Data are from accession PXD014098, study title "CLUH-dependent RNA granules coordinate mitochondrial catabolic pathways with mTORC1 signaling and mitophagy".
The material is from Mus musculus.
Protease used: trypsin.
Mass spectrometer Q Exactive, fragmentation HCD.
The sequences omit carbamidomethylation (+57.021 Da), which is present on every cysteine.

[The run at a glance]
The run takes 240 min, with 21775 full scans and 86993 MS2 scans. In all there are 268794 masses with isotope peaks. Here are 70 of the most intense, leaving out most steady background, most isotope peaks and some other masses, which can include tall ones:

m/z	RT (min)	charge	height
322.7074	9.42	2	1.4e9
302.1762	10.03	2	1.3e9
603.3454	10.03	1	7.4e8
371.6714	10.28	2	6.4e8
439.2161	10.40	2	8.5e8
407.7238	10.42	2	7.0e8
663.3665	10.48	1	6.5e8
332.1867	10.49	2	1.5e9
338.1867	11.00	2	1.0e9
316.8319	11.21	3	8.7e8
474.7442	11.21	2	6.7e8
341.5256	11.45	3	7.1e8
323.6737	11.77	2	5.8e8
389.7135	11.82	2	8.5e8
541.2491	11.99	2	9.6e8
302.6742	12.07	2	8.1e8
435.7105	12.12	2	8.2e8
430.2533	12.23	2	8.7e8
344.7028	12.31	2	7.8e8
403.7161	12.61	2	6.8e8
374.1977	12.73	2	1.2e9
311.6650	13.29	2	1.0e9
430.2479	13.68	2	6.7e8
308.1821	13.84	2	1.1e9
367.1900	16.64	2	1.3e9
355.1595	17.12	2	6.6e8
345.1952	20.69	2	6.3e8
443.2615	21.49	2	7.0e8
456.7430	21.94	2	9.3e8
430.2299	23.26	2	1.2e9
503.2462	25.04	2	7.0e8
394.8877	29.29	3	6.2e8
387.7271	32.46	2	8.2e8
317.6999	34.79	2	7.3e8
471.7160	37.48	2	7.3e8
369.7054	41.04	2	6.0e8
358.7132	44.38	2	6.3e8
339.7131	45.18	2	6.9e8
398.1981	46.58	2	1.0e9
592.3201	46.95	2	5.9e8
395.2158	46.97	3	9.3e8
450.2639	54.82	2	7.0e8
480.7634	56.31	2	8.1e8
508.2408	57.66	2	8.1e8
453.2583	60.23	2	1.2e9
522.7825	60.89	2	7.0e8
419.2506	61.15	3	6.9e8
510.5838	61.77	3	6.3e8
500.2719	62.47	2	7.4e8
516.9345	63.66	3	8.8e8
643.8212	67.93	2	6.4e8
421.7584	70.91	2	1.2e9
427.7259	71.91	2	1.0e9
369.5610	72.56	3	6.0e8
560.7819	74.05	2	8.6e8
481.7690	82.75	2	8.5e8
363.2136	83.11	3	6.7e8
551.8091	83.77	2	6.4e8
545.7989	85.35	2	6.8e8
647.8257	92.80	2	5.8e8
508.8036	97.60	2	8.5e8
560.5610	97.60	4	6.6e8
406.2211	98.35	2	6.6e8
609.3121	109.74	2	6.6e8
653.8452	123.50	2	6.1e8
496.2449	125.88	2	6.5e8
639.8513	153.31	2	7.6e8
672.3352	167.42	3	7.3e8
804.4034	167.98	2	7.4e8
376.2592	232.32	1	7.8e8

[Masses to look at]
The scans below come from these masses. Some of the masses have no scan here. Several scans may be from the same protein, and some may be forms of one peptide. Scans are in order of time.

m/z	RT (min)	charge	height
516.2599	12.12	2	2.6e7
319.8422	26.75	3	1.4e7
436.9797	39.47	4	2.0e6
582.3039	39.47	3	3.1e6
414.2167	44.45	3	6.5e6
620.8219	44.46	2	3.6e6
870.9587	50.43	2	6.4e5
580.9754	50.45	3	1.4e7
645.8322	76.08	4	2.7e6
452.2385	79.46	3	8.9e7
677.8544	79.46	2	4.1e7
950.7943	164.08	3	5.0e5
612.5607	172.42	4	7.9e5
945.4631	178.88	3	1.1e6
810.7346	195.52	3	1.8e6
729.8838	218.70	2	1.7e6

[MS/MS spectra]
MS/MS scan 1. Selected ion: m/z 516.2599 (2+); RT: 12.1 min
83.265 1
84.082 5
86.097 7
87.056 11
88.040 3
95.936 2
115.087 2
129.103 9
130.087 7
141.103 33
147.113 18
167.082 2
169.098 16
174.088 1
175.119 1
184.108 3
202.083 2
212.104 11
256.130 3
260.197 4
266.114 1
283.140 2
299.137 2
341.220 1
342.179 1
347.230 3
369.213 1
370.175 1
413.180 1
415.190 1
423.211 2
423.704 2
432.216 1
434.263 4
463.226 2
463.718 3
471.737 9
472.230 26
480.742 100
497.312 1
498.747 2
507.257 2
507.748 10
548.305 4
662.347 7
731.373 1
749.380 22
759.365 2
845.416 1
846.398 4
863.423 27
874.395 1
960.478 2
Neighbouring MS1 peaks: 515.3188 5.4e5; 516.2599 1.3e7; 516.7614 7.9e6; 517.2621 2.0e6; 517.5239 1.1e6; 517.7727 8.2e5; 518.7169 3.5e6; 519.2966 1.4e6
Best match: APNSNNSSIK
Conf.: high
Interpreted peaks: 84.082 (immonium K-NH3) | 86.097 (immonium L/I) | 87.056 (immonium N) | 129.103 (y1-H2O) | 130.087 (y1-NH3) | 141.103 (a2) | 147.113 (y1) | 169.098 (b2) | 174.088 (int NS-CO) | 184.108 (int PN-CO) | 202.083 (int NS) | 212.104 (int PN) | 260.197 (y2) | 266.114 (b3-NH3) | 283.140 (b3) | 299.137 (int PNS) | 342.179 (a4) | 347.230 (y3) | 370.175 (b4) | 413.180 (int PNSN) | 423.211 (y8-H2O^2+) | 423.704 (y8-NH3^2+) | 432.216 (y8^2+) | 434.263 (y4) | 471.737 (y9-H2O^2+) | 472.230 (y9-NH3^2+) | 480.742 (y9^2+) | 507.257 (precursor-H2O^2+) | 507.748 (precursor-NH3^2+) | 548.305 (y5) | 662.347 (y6) | 731.373 (y7-H2O) | 749.380 (y7) | 845.416 (y8-H2O) | 846.398 (y8-NH3) | 863.423 (y8) | 960.478 (y9)

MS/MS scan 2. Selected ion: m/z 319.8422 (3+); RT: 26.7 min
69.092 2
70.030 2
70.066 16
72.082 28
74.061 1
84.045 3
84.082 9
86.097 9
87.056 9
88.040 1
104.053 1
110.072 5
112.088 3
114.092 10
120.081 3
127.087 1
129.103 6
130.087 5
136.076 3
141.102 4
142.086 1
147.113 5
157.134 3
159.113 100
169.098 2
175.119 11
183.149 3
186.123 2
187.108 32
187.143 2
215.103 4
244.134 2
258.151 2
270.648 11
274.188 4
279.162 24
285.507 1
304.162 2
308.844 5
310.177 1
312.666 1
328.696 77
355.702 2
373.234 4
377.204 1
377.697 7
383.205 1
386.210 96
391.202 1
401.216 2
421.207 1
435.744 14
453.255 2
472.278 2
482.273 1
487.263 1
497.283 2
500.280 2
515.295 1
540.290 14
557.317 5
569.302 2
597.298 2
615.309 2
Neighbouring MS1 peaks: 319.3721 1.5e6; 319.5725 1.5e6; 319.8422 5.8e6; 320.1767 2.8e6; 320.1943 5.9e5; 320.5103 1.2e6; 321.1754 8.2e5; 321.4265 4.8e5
Best match: SVDVPRER
Conf.: high
Interpreted peaks: 70.066 (immonium P) | 72.082 (immonium V) | 84.045 (immonium E-H2O) | 88.040 (immonium D) | 112.088 (immonium R-NH3) | 159.113 (a2) | 169.098 (b2-H2O) | 175.119 (y1) | 187.108 (b2) | 215.103 (int VD) | 270.648 (y4-NH3^2+) | 279.162 (y4^2+) | 304.162 (y2) | 328.696 (y5^2+) | 377.204 (y6-H2O^2+) | 377.697 (y6-NH3^2+) | 383.205 (int PRE) | 386.210 (y6^2+) | 435.744 (y7^2+) | 482.273 (int VPRE) | 540.290 (y4-NH3) | 557.317 (y4)

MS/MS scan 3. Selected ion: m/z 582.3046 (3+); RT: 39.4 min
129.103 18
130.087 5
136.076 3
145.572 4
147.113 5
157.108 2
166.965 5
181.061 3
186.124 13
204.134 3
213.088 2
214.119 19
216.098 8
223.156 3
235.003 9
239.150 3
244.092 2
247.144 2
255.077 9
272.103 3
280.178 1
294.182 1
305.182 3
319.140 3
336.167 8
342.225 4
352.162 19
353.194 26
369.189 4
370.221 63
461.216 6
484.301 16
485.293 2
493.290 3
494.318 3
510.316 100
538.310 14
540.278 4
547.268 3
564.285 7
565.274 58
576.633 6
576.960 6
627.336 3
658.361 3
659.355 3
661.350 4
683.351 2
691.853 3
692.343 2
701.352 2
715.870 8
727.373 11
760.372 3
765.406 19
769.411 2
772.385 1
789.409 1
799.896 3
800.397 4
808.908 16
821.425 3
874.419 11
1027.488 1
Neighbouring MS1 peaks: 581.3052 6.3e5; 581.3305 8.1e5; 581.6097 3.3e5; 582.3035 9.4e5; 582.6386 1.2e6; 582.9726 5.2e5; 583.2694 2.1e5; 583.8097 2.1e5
Best match: KYAELLEEHRNSQK
Conf.: fairly high
Interpreted peaks: 129.103 (y1-H2O) | 130.087 (y1-NH3) | 136.076 (immonium Y) | 147.113 (y1) | 576.633 (precursor-NH3^3+) | 627.336 (y10^2+) | 683.351 (b11-H2O^2+) | 691.853 (y11^2+) | 692.343 (b11^2+) | 727.373 (y12^2+) | 769.411 (y6) | 799.896 (b13^2+) | 800.397 (y13-NH3^2+) | 808.908 (y13^2+) | 1027.488 (y8)

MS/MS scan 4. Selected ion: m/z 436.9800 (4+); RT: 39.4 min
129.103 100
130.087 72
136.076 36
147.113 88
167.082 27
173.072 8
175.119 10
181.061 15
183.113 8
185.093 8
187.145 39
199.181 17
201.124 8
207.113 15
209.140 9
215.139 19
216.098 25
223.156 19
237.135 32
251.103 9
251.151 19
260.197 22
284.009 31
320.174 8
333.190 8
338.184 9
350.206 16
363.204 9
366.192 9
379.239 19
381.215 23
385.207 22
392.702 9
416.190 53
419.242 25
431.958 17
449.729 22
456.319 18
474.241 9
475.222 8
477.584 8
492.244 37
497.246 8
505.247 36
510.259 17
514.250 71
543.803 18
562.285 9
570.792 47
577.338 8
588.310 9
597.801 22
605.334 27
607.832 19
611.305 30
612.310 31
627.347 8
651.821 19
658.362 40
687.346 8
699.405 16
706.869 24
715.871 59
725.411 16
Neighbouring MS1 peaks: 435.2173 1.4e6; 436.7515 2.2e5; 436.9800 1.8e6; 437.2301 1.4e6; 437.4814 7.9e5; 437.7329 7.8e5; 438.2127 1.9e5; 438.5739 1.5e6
Best match: KYAELLEEHRNSQK
Conf.: high
Interpreted peaks: 129.103 (y1-H2O) | 130.087 (y1-NH3) | 136.076 (immonium Y) | 147.113 (y1) | 363.204 (b3) | 385.207 (y6^2+) | 449.729 (y7^2+) | 474.241 (b4-H2O) | 475.222 (b4-NH3) | 492.244 (b4) | 505.247 (y8-H2O^2+) | 514.250 (y8^2+) | 562.285 (y9-NH3^2+) | 570.792 (y9^2+) | 577.338 (a5) | 588.310 (b5-NH3) | 605.334 (b5)

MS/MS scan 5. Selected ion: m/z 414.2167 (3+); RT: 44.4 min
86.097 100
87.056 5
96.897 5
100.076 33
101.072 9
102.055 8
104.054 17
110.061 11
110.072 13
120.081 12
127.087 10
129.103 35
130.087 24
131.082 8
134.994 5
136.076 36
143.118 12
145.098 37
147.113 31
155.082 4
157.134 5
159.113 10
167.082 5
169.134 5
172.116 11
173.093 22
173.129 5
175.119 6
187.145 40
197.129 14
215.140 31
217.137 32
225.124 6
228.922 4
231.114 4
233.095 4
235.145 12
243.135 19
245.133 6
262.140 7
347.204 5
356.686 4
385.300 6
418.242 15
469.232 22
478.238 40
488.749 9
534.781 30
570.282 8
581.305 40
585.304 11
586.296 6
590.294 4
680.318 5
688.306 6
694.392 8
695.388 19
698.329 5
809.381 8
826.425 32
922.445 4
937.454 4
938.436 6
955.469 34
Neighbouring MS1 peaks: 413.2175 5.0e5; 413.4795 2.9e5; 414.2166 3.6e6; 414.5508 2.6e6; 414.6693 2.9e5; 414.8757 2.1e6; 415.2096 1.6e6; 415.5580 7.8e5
Best match: ATIEMTRYQK
Conf.: high
Interpreted peaks: 86.097 (immonium L/I) | 101.072 (immonium Q) | 102.055 (immonium E) | 104.054 (immonium M) | 129.103 (y1-H2O) | 130.087 (y1-NH3) | 136.076 (immonium Y) | 145.098 (a2) | 147.113 (y1) | 155.082 (b2-H2O) | 173.093 (b2) | 187.145 (int TI-CO) | 197.129 (int TI-H2O) | 215.140 (int TI) | 225.124 (int IE-H2O) | 233.095 (int MT) | 243.135 (int IE) | 469.232 (y7-H2O^2+) | 478.238 (y7^2+) | 534.781 (y8^2+) | 585.304 (y9^2+) | 695.388 (y5) | 826.425 (y6) | 937.454 (y7-H2O) | 938.436 (y7-NH3) | 955.469 (y7)

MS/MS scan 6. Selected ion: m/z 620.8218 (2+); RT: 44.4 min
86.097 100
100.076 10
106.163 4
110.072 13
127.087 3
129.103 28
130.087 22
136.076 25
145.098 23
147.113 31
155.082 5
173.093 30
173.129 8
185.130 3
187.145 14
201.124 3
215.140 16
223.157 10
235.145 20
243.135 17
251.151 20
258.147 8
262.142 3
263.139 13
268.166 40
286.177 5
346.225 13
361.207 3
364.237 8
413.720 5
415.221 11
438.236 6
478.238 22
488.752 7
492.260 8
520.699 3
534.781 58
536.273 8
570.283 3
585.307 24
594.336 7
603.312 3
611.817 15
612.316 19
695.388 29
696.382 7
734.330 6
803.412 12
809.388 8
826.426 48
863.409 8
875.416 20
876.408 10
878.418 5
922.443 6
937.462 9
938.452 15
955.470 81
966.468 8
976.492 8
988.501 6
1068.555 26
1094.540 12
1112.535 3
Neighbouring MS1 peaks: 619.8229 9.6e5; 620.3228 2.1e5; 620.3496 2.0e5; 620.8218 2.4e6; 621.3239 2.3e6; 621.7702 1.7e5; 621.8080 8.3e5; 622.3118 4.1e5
Same neutral mass as scan 5, at another charge and at about the same time. The peaks in common include that scan's b2, y1, y5, y6, y7, y7^2+, y8^2+ and y9^2+.
Best match: ATIEMTRYQK
Conf.: high
Interpreted peaks: 86.097 (immonium L/I) | 129.103 (y1-H2O) | 130.087 (y1-NH3) | 136.076 (immonium Y) | 145.098 (a2) | 147.113 (y1) | 155.082 (b2-H2O) | 173.093 (b2) | 187.145 (int TI-CO) | 215.140 (int TI) | 243.135 (int IE) | 258.147 (y2-NH3) | 268.166 (b3-H2O) | 286.177 (b3) | 413.720 (y6^2+) | 415.221 (b4) | 438.236 (y3) | 478.238 (y7^2+) | 534.781 (y8^2+) | 585.307 (y9^2+) | 594.336 (y4) | 611.817 (precursor-H2O^2+) | 612.316 (precursor-NH3^2+) | 695.388 (y5) | 803.412 (b7) | 826.426 (y6) | 937.462 (y7-H2O) | 955.470 (y7) | 966.468 (b8) | 1068.555 (y8) | 1094.540 (b9)

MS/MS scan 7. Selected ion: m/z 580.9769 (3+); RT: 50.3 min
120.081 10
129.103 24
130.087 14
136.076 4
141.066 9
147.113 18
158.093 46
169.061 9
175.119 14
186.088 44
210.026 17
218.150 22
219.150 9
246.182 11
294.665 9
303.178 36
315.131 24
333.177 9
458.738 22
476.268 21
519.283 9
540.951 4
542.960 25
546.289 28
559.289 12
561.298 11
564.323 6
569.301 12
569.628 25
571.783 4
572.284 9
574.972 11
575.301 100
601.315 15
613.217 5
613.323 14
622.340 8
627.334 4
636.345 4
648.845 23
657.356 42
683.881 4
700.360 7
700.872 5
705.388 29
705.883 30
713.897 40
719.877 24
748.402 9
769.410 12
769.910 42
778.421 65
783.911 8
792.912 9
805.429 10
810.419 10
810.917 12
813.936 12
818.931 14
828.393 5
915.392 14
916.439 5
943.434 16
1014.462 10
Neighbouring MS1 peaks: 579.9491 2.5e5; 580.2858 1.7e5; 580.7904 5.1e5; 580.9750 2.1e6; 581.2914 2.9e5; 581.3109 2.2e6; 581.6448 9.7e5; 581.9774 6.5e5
Best match: NAEIAQQLREREQR
Conf.: high
Interpreted peaks: 158.093 (a2) | 169.061 (b2-NH3) | 175.119 (y1) | 186.088 (b2) | 294.665 (y4^2+) | 303.178 (y2) | 315.131 (b3) | 476.268 (y11^3+) | 519.283 (y12^3+) | 542.960 (y13^3+) | 574.972 (precursor-H2O^3+) | 575.301 (precursor-NH3^3+) | 613.323 (y9-NH3^2+) | 648.845 (y10-NH3^2+) | 657.356 (y10^2+) | 705.388 (y11-NH3^2+) | 713.897 (y11^2+) | 719.877 (b12^2+) | 769.410 (y12-H2O^2+) | 769.910 (y12-NH3^2+) | 778.421 (y12^2+) | 783.911 (b13^2+) | 805.429 (y13-NH3^2+) | 813.936 (y13^2+)

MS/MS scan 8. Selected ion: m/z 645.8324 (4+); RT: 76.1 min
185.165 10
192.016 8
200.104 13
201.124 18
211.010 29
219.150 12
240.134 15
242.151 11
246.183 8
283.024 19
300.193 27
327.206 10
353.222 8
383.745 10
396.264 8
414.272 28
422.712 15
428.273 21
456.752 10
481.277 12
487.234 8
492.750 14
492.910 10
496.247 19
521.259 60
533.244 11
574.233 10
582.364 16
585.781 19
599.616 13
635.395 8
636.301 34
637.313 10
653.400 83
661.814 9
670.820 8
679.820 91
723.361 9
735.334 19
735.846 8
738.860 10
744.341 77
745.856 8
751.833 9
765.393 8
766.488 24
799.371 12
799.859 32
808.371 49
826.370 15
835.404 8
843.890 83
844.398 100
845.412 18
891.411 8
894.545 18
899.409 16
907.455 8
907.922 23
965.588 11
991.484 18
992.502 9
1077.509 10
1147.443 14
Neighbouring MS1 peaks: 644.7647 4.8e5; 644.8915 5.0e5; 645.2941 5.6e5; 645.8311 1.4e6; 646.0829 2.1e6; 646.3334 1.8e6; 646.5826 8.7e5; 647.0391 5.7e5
Best match: no peptide assigned

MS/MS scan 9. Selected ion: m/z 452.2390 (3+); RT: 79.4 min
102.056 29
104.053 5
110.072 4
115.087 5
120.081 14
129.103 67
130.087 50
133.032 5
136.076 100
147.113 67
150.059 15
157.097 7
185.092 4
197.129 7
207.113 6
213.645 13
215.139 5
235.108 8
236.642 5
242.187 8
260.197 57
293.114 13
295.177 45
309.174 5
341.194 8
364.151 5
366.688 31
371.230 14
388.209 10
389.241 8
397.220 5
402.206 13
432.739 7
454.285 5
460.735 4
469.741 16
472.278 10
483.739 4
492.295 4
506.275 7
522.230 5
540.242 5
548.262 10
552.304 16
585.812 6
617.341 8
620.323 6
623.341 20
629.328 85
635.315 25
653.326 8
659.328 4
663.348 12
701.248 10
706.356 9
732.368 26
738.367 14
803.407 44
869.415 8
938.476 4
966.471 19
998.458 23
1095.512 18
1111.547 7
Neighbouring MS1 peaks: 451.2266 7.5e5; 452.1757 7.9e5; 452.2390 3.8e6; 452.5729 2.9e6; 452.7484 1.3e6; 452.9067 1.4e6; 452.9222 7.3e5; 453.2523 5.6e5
Best match: PSRLYDAYELK
Conf.: fairly high
Interpreted peaks: 102.056 (immonium E) | 129.103 (y1-H2O) | 130.087 (y1-NH3) | 136.076 (immonium Y) | 147.113 (y1) | 157.097 (a2) | 185.092 (b2) | 207.113 (int AY-CO) | 235.108 (int AY) | 242.187 (y2-H2O) | 260.197 (y2) | 293.114 (int YE) | 309.174 (b5^2+) | 341.194 (b3) | 364.151 (int AYE) | 366.688 (b6^2+) | 371.230 (y3-H2O) | 389.241 (y3) | 402.206 (b7^2+) | 483.739 (b8^2+) | 548.262 (b9^2+) | 552.304 (y4) | 585.812 (y9^2+) | 617.341 (b5) | 620.323 (y10-H2O^2+) | 623.341 (y5) | 629.328 (y10^2+) | 732.368 (b6) | 738.367 (y6) | 803.407 (b7) | 938.476 (a8) | 966.471 (b8) | 1095.512 (b9)

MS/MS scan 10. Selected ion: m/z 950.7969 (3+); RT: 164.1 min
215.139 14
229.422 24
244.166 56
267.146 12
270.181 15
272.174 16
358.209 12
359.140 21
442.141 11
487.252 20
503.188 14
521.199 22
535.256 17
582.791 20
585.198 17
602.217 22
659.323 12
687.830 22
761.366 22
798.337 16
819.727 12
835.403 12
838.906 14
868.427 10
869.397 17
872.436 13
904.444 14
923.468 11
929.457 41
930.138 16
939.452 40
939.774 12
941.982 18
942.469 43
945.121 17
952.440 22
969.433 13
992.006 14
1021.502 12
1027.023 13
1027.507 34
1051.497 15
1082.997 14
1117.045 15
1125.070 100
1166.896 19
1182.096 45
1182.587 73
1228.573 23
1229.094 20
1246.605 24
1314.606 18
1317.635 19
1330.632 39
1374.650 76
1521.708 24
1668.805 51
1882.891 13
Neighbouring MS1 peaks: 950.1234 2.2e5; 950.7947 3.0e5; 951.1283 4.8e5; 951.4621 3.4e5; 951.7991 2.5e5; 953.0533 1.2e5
Best match: GPGM(+15.99)ENPVAVTIFFGANDSSLKDENPK
Conf.: high
Interpreted peaks: 215.139 (int TI) | 244.166 (y2) | 270.181 (int VAV) | 358.209 (y3) | 359.140 (b4) | 487.252 (y4) | 585.198 (b6-NH3) | 602.217 (b6) | 659.323 (y12^2+) | 687.830 (y13^2+) | 761.366 (y14^2+) | 798.337 (b8) | 869.397 (b9) | 929.457 (precursor-CH4SO^3+) | 945.121 (precursor-NH3^3+) | 1027.023 (y19^2+) | 1051.497 (b11-H2O) | 1125.070 (b22^2+) | 1182.096 (y22^2+) | 1182.587 (b12) | 1228.573 (y11-H2O) | 1246.605 (y11) | 1317.635 (y12) | 1374.650 (y13) | 1521.708 (y14) | 1668.805 (y15) | 1882.891 (y17)

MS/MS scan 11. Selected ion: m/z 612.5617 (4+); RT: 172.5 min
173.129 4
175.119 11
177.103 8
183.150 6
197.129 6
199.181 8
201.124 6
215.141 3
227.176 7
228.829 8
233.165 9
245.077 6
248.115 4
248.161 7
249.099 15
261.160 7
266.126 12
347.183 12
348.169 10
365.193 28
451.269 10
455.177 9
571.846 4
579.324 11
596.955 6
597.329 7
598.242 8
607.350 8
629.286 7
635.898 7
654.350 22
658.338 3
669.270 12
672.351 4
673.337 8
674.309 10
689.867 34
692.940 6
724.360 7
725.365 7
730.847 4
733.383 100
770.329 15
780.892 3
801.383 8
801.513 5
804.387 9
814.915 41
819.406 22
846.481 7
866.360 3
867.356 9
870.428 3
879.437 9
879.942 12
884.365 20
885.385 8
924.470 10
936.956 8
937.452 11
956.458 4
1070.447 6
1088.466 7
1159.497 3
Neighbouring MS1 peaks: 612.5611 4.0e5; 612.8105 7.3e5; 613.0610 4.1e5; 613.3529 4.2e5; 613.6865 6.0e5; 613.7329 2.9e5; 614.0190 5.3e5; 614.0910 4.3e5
Best match: QHVPLDEYSANLRDMVQYLR
Conf.: high
Interpreted peaks: 175.119 (y1) | 197.129 (int VP) | 245.077 (int DE) | 248.115 (b2-H2O) | 249.099 (b2-NH3) | 266.126 (b2) | 347.183 (b3-H2O) | 348.169 (b3-NH3) | 365.193 (b3) | 451.269 (y3) | 579.324 (y4) | 597.329 (y9^2+) | 654.350 (y10^2+) | 672.351 (b6-H2O) | 673.337 (b6-NH3) | 689.867 (y11^2+) | 733.383 (y12^2+) | 801.383 (b7-H2O) | 814.915 (y13^2+) | 819.406 (b7) | 870.428 (y14-H2O^2+) | 879.437 (y14^2+) | 879.942 (y14^2+ isotope) | 924.470 (y7) | 936.956 (y15^2+) | 937.452 (y15^2+ isotope)

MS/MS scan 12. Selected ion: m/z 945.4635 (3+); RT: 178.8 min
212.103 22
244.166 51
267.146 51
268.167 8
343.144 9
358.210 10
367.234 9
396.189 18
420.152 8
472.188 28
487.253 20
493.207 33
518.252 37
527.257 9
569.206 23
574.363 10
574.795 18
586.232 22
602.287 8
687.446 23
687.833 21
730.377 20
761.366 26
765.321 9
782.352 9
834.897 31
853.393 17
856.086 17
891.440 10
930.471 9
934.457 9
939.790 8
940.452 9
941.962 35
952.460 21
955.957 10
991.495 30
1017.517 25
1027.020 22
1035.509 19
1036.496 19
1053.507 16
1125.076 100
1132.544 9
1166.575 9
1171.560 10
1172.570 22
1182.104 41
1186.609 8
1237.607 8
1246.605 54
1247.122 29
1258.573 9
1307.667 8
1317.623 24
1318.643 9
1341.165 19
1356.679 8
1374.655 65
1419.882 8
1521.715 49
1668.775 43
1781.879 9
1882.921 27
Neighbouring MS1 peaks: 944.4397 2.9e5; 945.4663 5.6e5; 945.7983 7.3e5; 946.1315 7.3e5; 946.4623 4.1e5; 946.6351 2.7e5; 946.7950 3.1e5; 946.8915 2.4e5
Compared with scan 10, this peptide measures about 16.00 Da lighter. The peaks in common include that scan's y13, y13^2+, y14, y14^2+, y15, y17, y19^2+ and y22^2+. Moved by the same mass: that scan's b4 to 343.144, b6 to 586.232, b8 to 782.352, b9 to 853.393, b12 to 1166.575.
Best match: GPGMENPVAVTIFFGANDSSLKDENPK
Conf.: high
Interpreted peaks: 212.103 (b3) | 244.166 (y2) | 268.167 (int PVA) | 343.144 (b4) | 358.210 (y3) | 367.234 (int PVAV) | 472.188 (b5) | 487.253 (y4) | 569.206 (b6-NH3) | 586.232 (b6) | 602.287 (y5) | 687.833 (y13^2+) | 730.377 (y6) | 761.366 (y14^2+) | 765.321 (b8-NH3) | 782.352 (b8) | 834.897 (y15^2+) | 853.393 (b9) | 891.440 (y16^2+) | 934.457 (b10-H2O) | 939.790 (precursor-NH3^3+) | 941.962 (y17^2+) | 952.460 (b10) | 991.495 (y18^2+) | 1017.517 (y9) | 1027.020 (y19^2+) | 1035.509 (b11-H2O) | 1053.507 (b11) | 1125.076 (y21^2+) | 1132.544 (y10) | 1166.575 (b12) | 1182.104 (y22^2+) | 1237.607 (y23-H2O^2+) | 1246.605 (y11) | 1317.623 (y12) | 1374.655 (y13) | 1521.715 (y14) | 1668.775 (y15) | 1781.879 (y16) | 1882.921 (y17)

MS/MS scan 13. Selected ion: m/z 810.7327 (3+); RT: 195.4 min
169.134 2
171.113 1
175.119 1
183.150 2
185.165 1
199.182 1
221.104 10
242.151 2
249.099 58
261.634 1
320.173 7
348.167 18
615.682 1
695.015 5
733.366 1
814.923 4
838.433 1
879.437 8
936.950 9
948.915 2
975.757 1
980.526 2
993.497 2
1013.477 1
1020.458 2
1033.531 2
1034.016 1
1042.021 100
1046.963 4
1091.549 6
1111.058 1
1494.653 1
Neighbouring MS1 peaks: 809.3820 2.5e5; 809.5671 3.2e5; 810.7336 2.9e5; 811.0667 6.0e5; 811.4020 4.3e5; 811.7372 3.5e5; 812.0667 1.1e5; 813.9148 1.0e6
Against scan 11, the neutral mass is about 17.04 Da lighter. The peaks in common include scan 11's y1, y13^2+, y14^2+ and y15^2+.
Best match: (-17.03)-QHVPLDEYSANLRDMVQYLR
Conf.: fairly high
Interpreted peaks: 175.119 (y1) | 221.104 (a2) | 249.099 (b2) | 320.173 (a3) | 348.167 (b3) | 695.015 (y17^3+) | 814.923 (y13^2+) | 879.437 (y14^2+) | 936.950 (y15^2+) | 993.497 (y16^2+) | 1042.021 (y17^2+) | 1091.549 (y18^2+)

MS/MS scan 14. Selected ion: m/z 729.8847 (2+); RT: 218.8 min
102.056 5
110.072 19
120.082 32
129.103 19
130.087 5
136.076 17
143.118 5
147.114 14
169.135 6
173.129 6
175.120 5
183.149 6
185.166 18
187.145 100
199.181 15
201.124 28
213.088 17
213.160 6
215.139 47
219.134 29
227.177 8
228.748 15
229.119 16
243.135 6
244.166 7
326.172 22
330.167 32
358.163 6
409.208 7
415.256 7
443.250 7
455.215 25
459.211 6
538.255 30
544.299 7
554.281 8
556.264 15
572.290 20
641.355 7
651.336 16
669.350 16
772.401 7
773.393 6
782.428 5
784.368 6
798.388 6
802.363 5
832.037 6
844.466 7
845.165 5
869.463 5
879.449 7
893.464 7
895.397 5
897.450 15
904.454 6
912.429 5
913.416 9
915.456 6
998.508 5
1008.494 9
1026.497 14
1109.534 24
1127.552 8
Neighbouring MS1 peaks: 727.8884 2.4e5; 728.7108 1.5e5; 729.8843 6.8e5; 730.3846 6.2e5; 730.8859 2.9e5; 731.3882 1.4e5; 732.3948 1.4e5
Best match: ITEISPHSSKMTK
Conf.: low
Interpreted peaks: 102.056 (immonium E) | 110.072 (immonium H) | 129.103 (y1-H2O) | 130.087 (y1-NH3) | 147.114 (y1) | 187.145 (a2) | 215.139 (b2) | 326.172 (b3-H2O) | 330.167 (int EIS) | 544.299 (b5) | 641.355 (b6) | 897.450 (y8-H2O)

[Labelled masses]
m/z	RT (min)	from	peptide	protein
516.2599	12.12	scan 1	APNSNNSSIK	Oxa1l
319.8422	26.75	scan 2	SVDVPRER	Iah1
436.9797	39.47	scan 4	KYAELLEEHRNSQK	Txlna
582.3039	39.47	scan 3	KYAELLEEHRNSQK	Txlna
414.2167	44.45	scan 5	ATIEMTRYQK	Oxa1l
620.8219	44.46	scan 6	ATIEMTRYQK	Oxa1l
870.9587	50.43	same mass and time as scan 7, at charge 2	NAEIAQQLREREQR	Oxa1l
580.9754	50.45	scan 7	NAEIAQQLREREQR	Oxa1l
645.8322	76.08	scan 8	not assigned	-
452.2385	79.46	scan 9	PSRLYDAYELK	Anxa5
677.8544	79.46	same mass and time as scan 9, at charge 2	PSRLYDAYELK	Anxa5
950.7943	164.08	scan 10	GPGM(+15.99)ENPVAVTIFFGANDSSLKDENPK	Iah1
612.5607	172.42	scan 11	QHVPLDEYSANLRDMVQYLR	Iah1
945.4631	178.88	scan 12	GPGMENPVAVTIFFGANDSSLKDENPK	Iah1
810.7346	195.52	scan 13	(-17.03)-QHVPLDEYSANLRDMVQYLR	Iah1
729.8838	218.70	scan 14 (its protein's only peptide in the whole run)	ITEISPHSSKMTK (uncertain)	Il15ra, if the peptide is right (rests on one peptide)

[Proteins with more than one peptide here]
- Scans 1, 5, 6 and 7: 3 peptides of Mitochondrial inner membrane protein OXA1L (Oxa1l, Q8BGA9). These scans cover residues 193-202, 366-379 and 412-421 of its 433 residues.
- Scans 2, 10, 11, 12 and 13: 3 peptides of Isoamyl acetate-hydrolyzing esterase 1 homolog (Iah1, Q9DB29). These scans cover residues 73-127 of its 249 residues.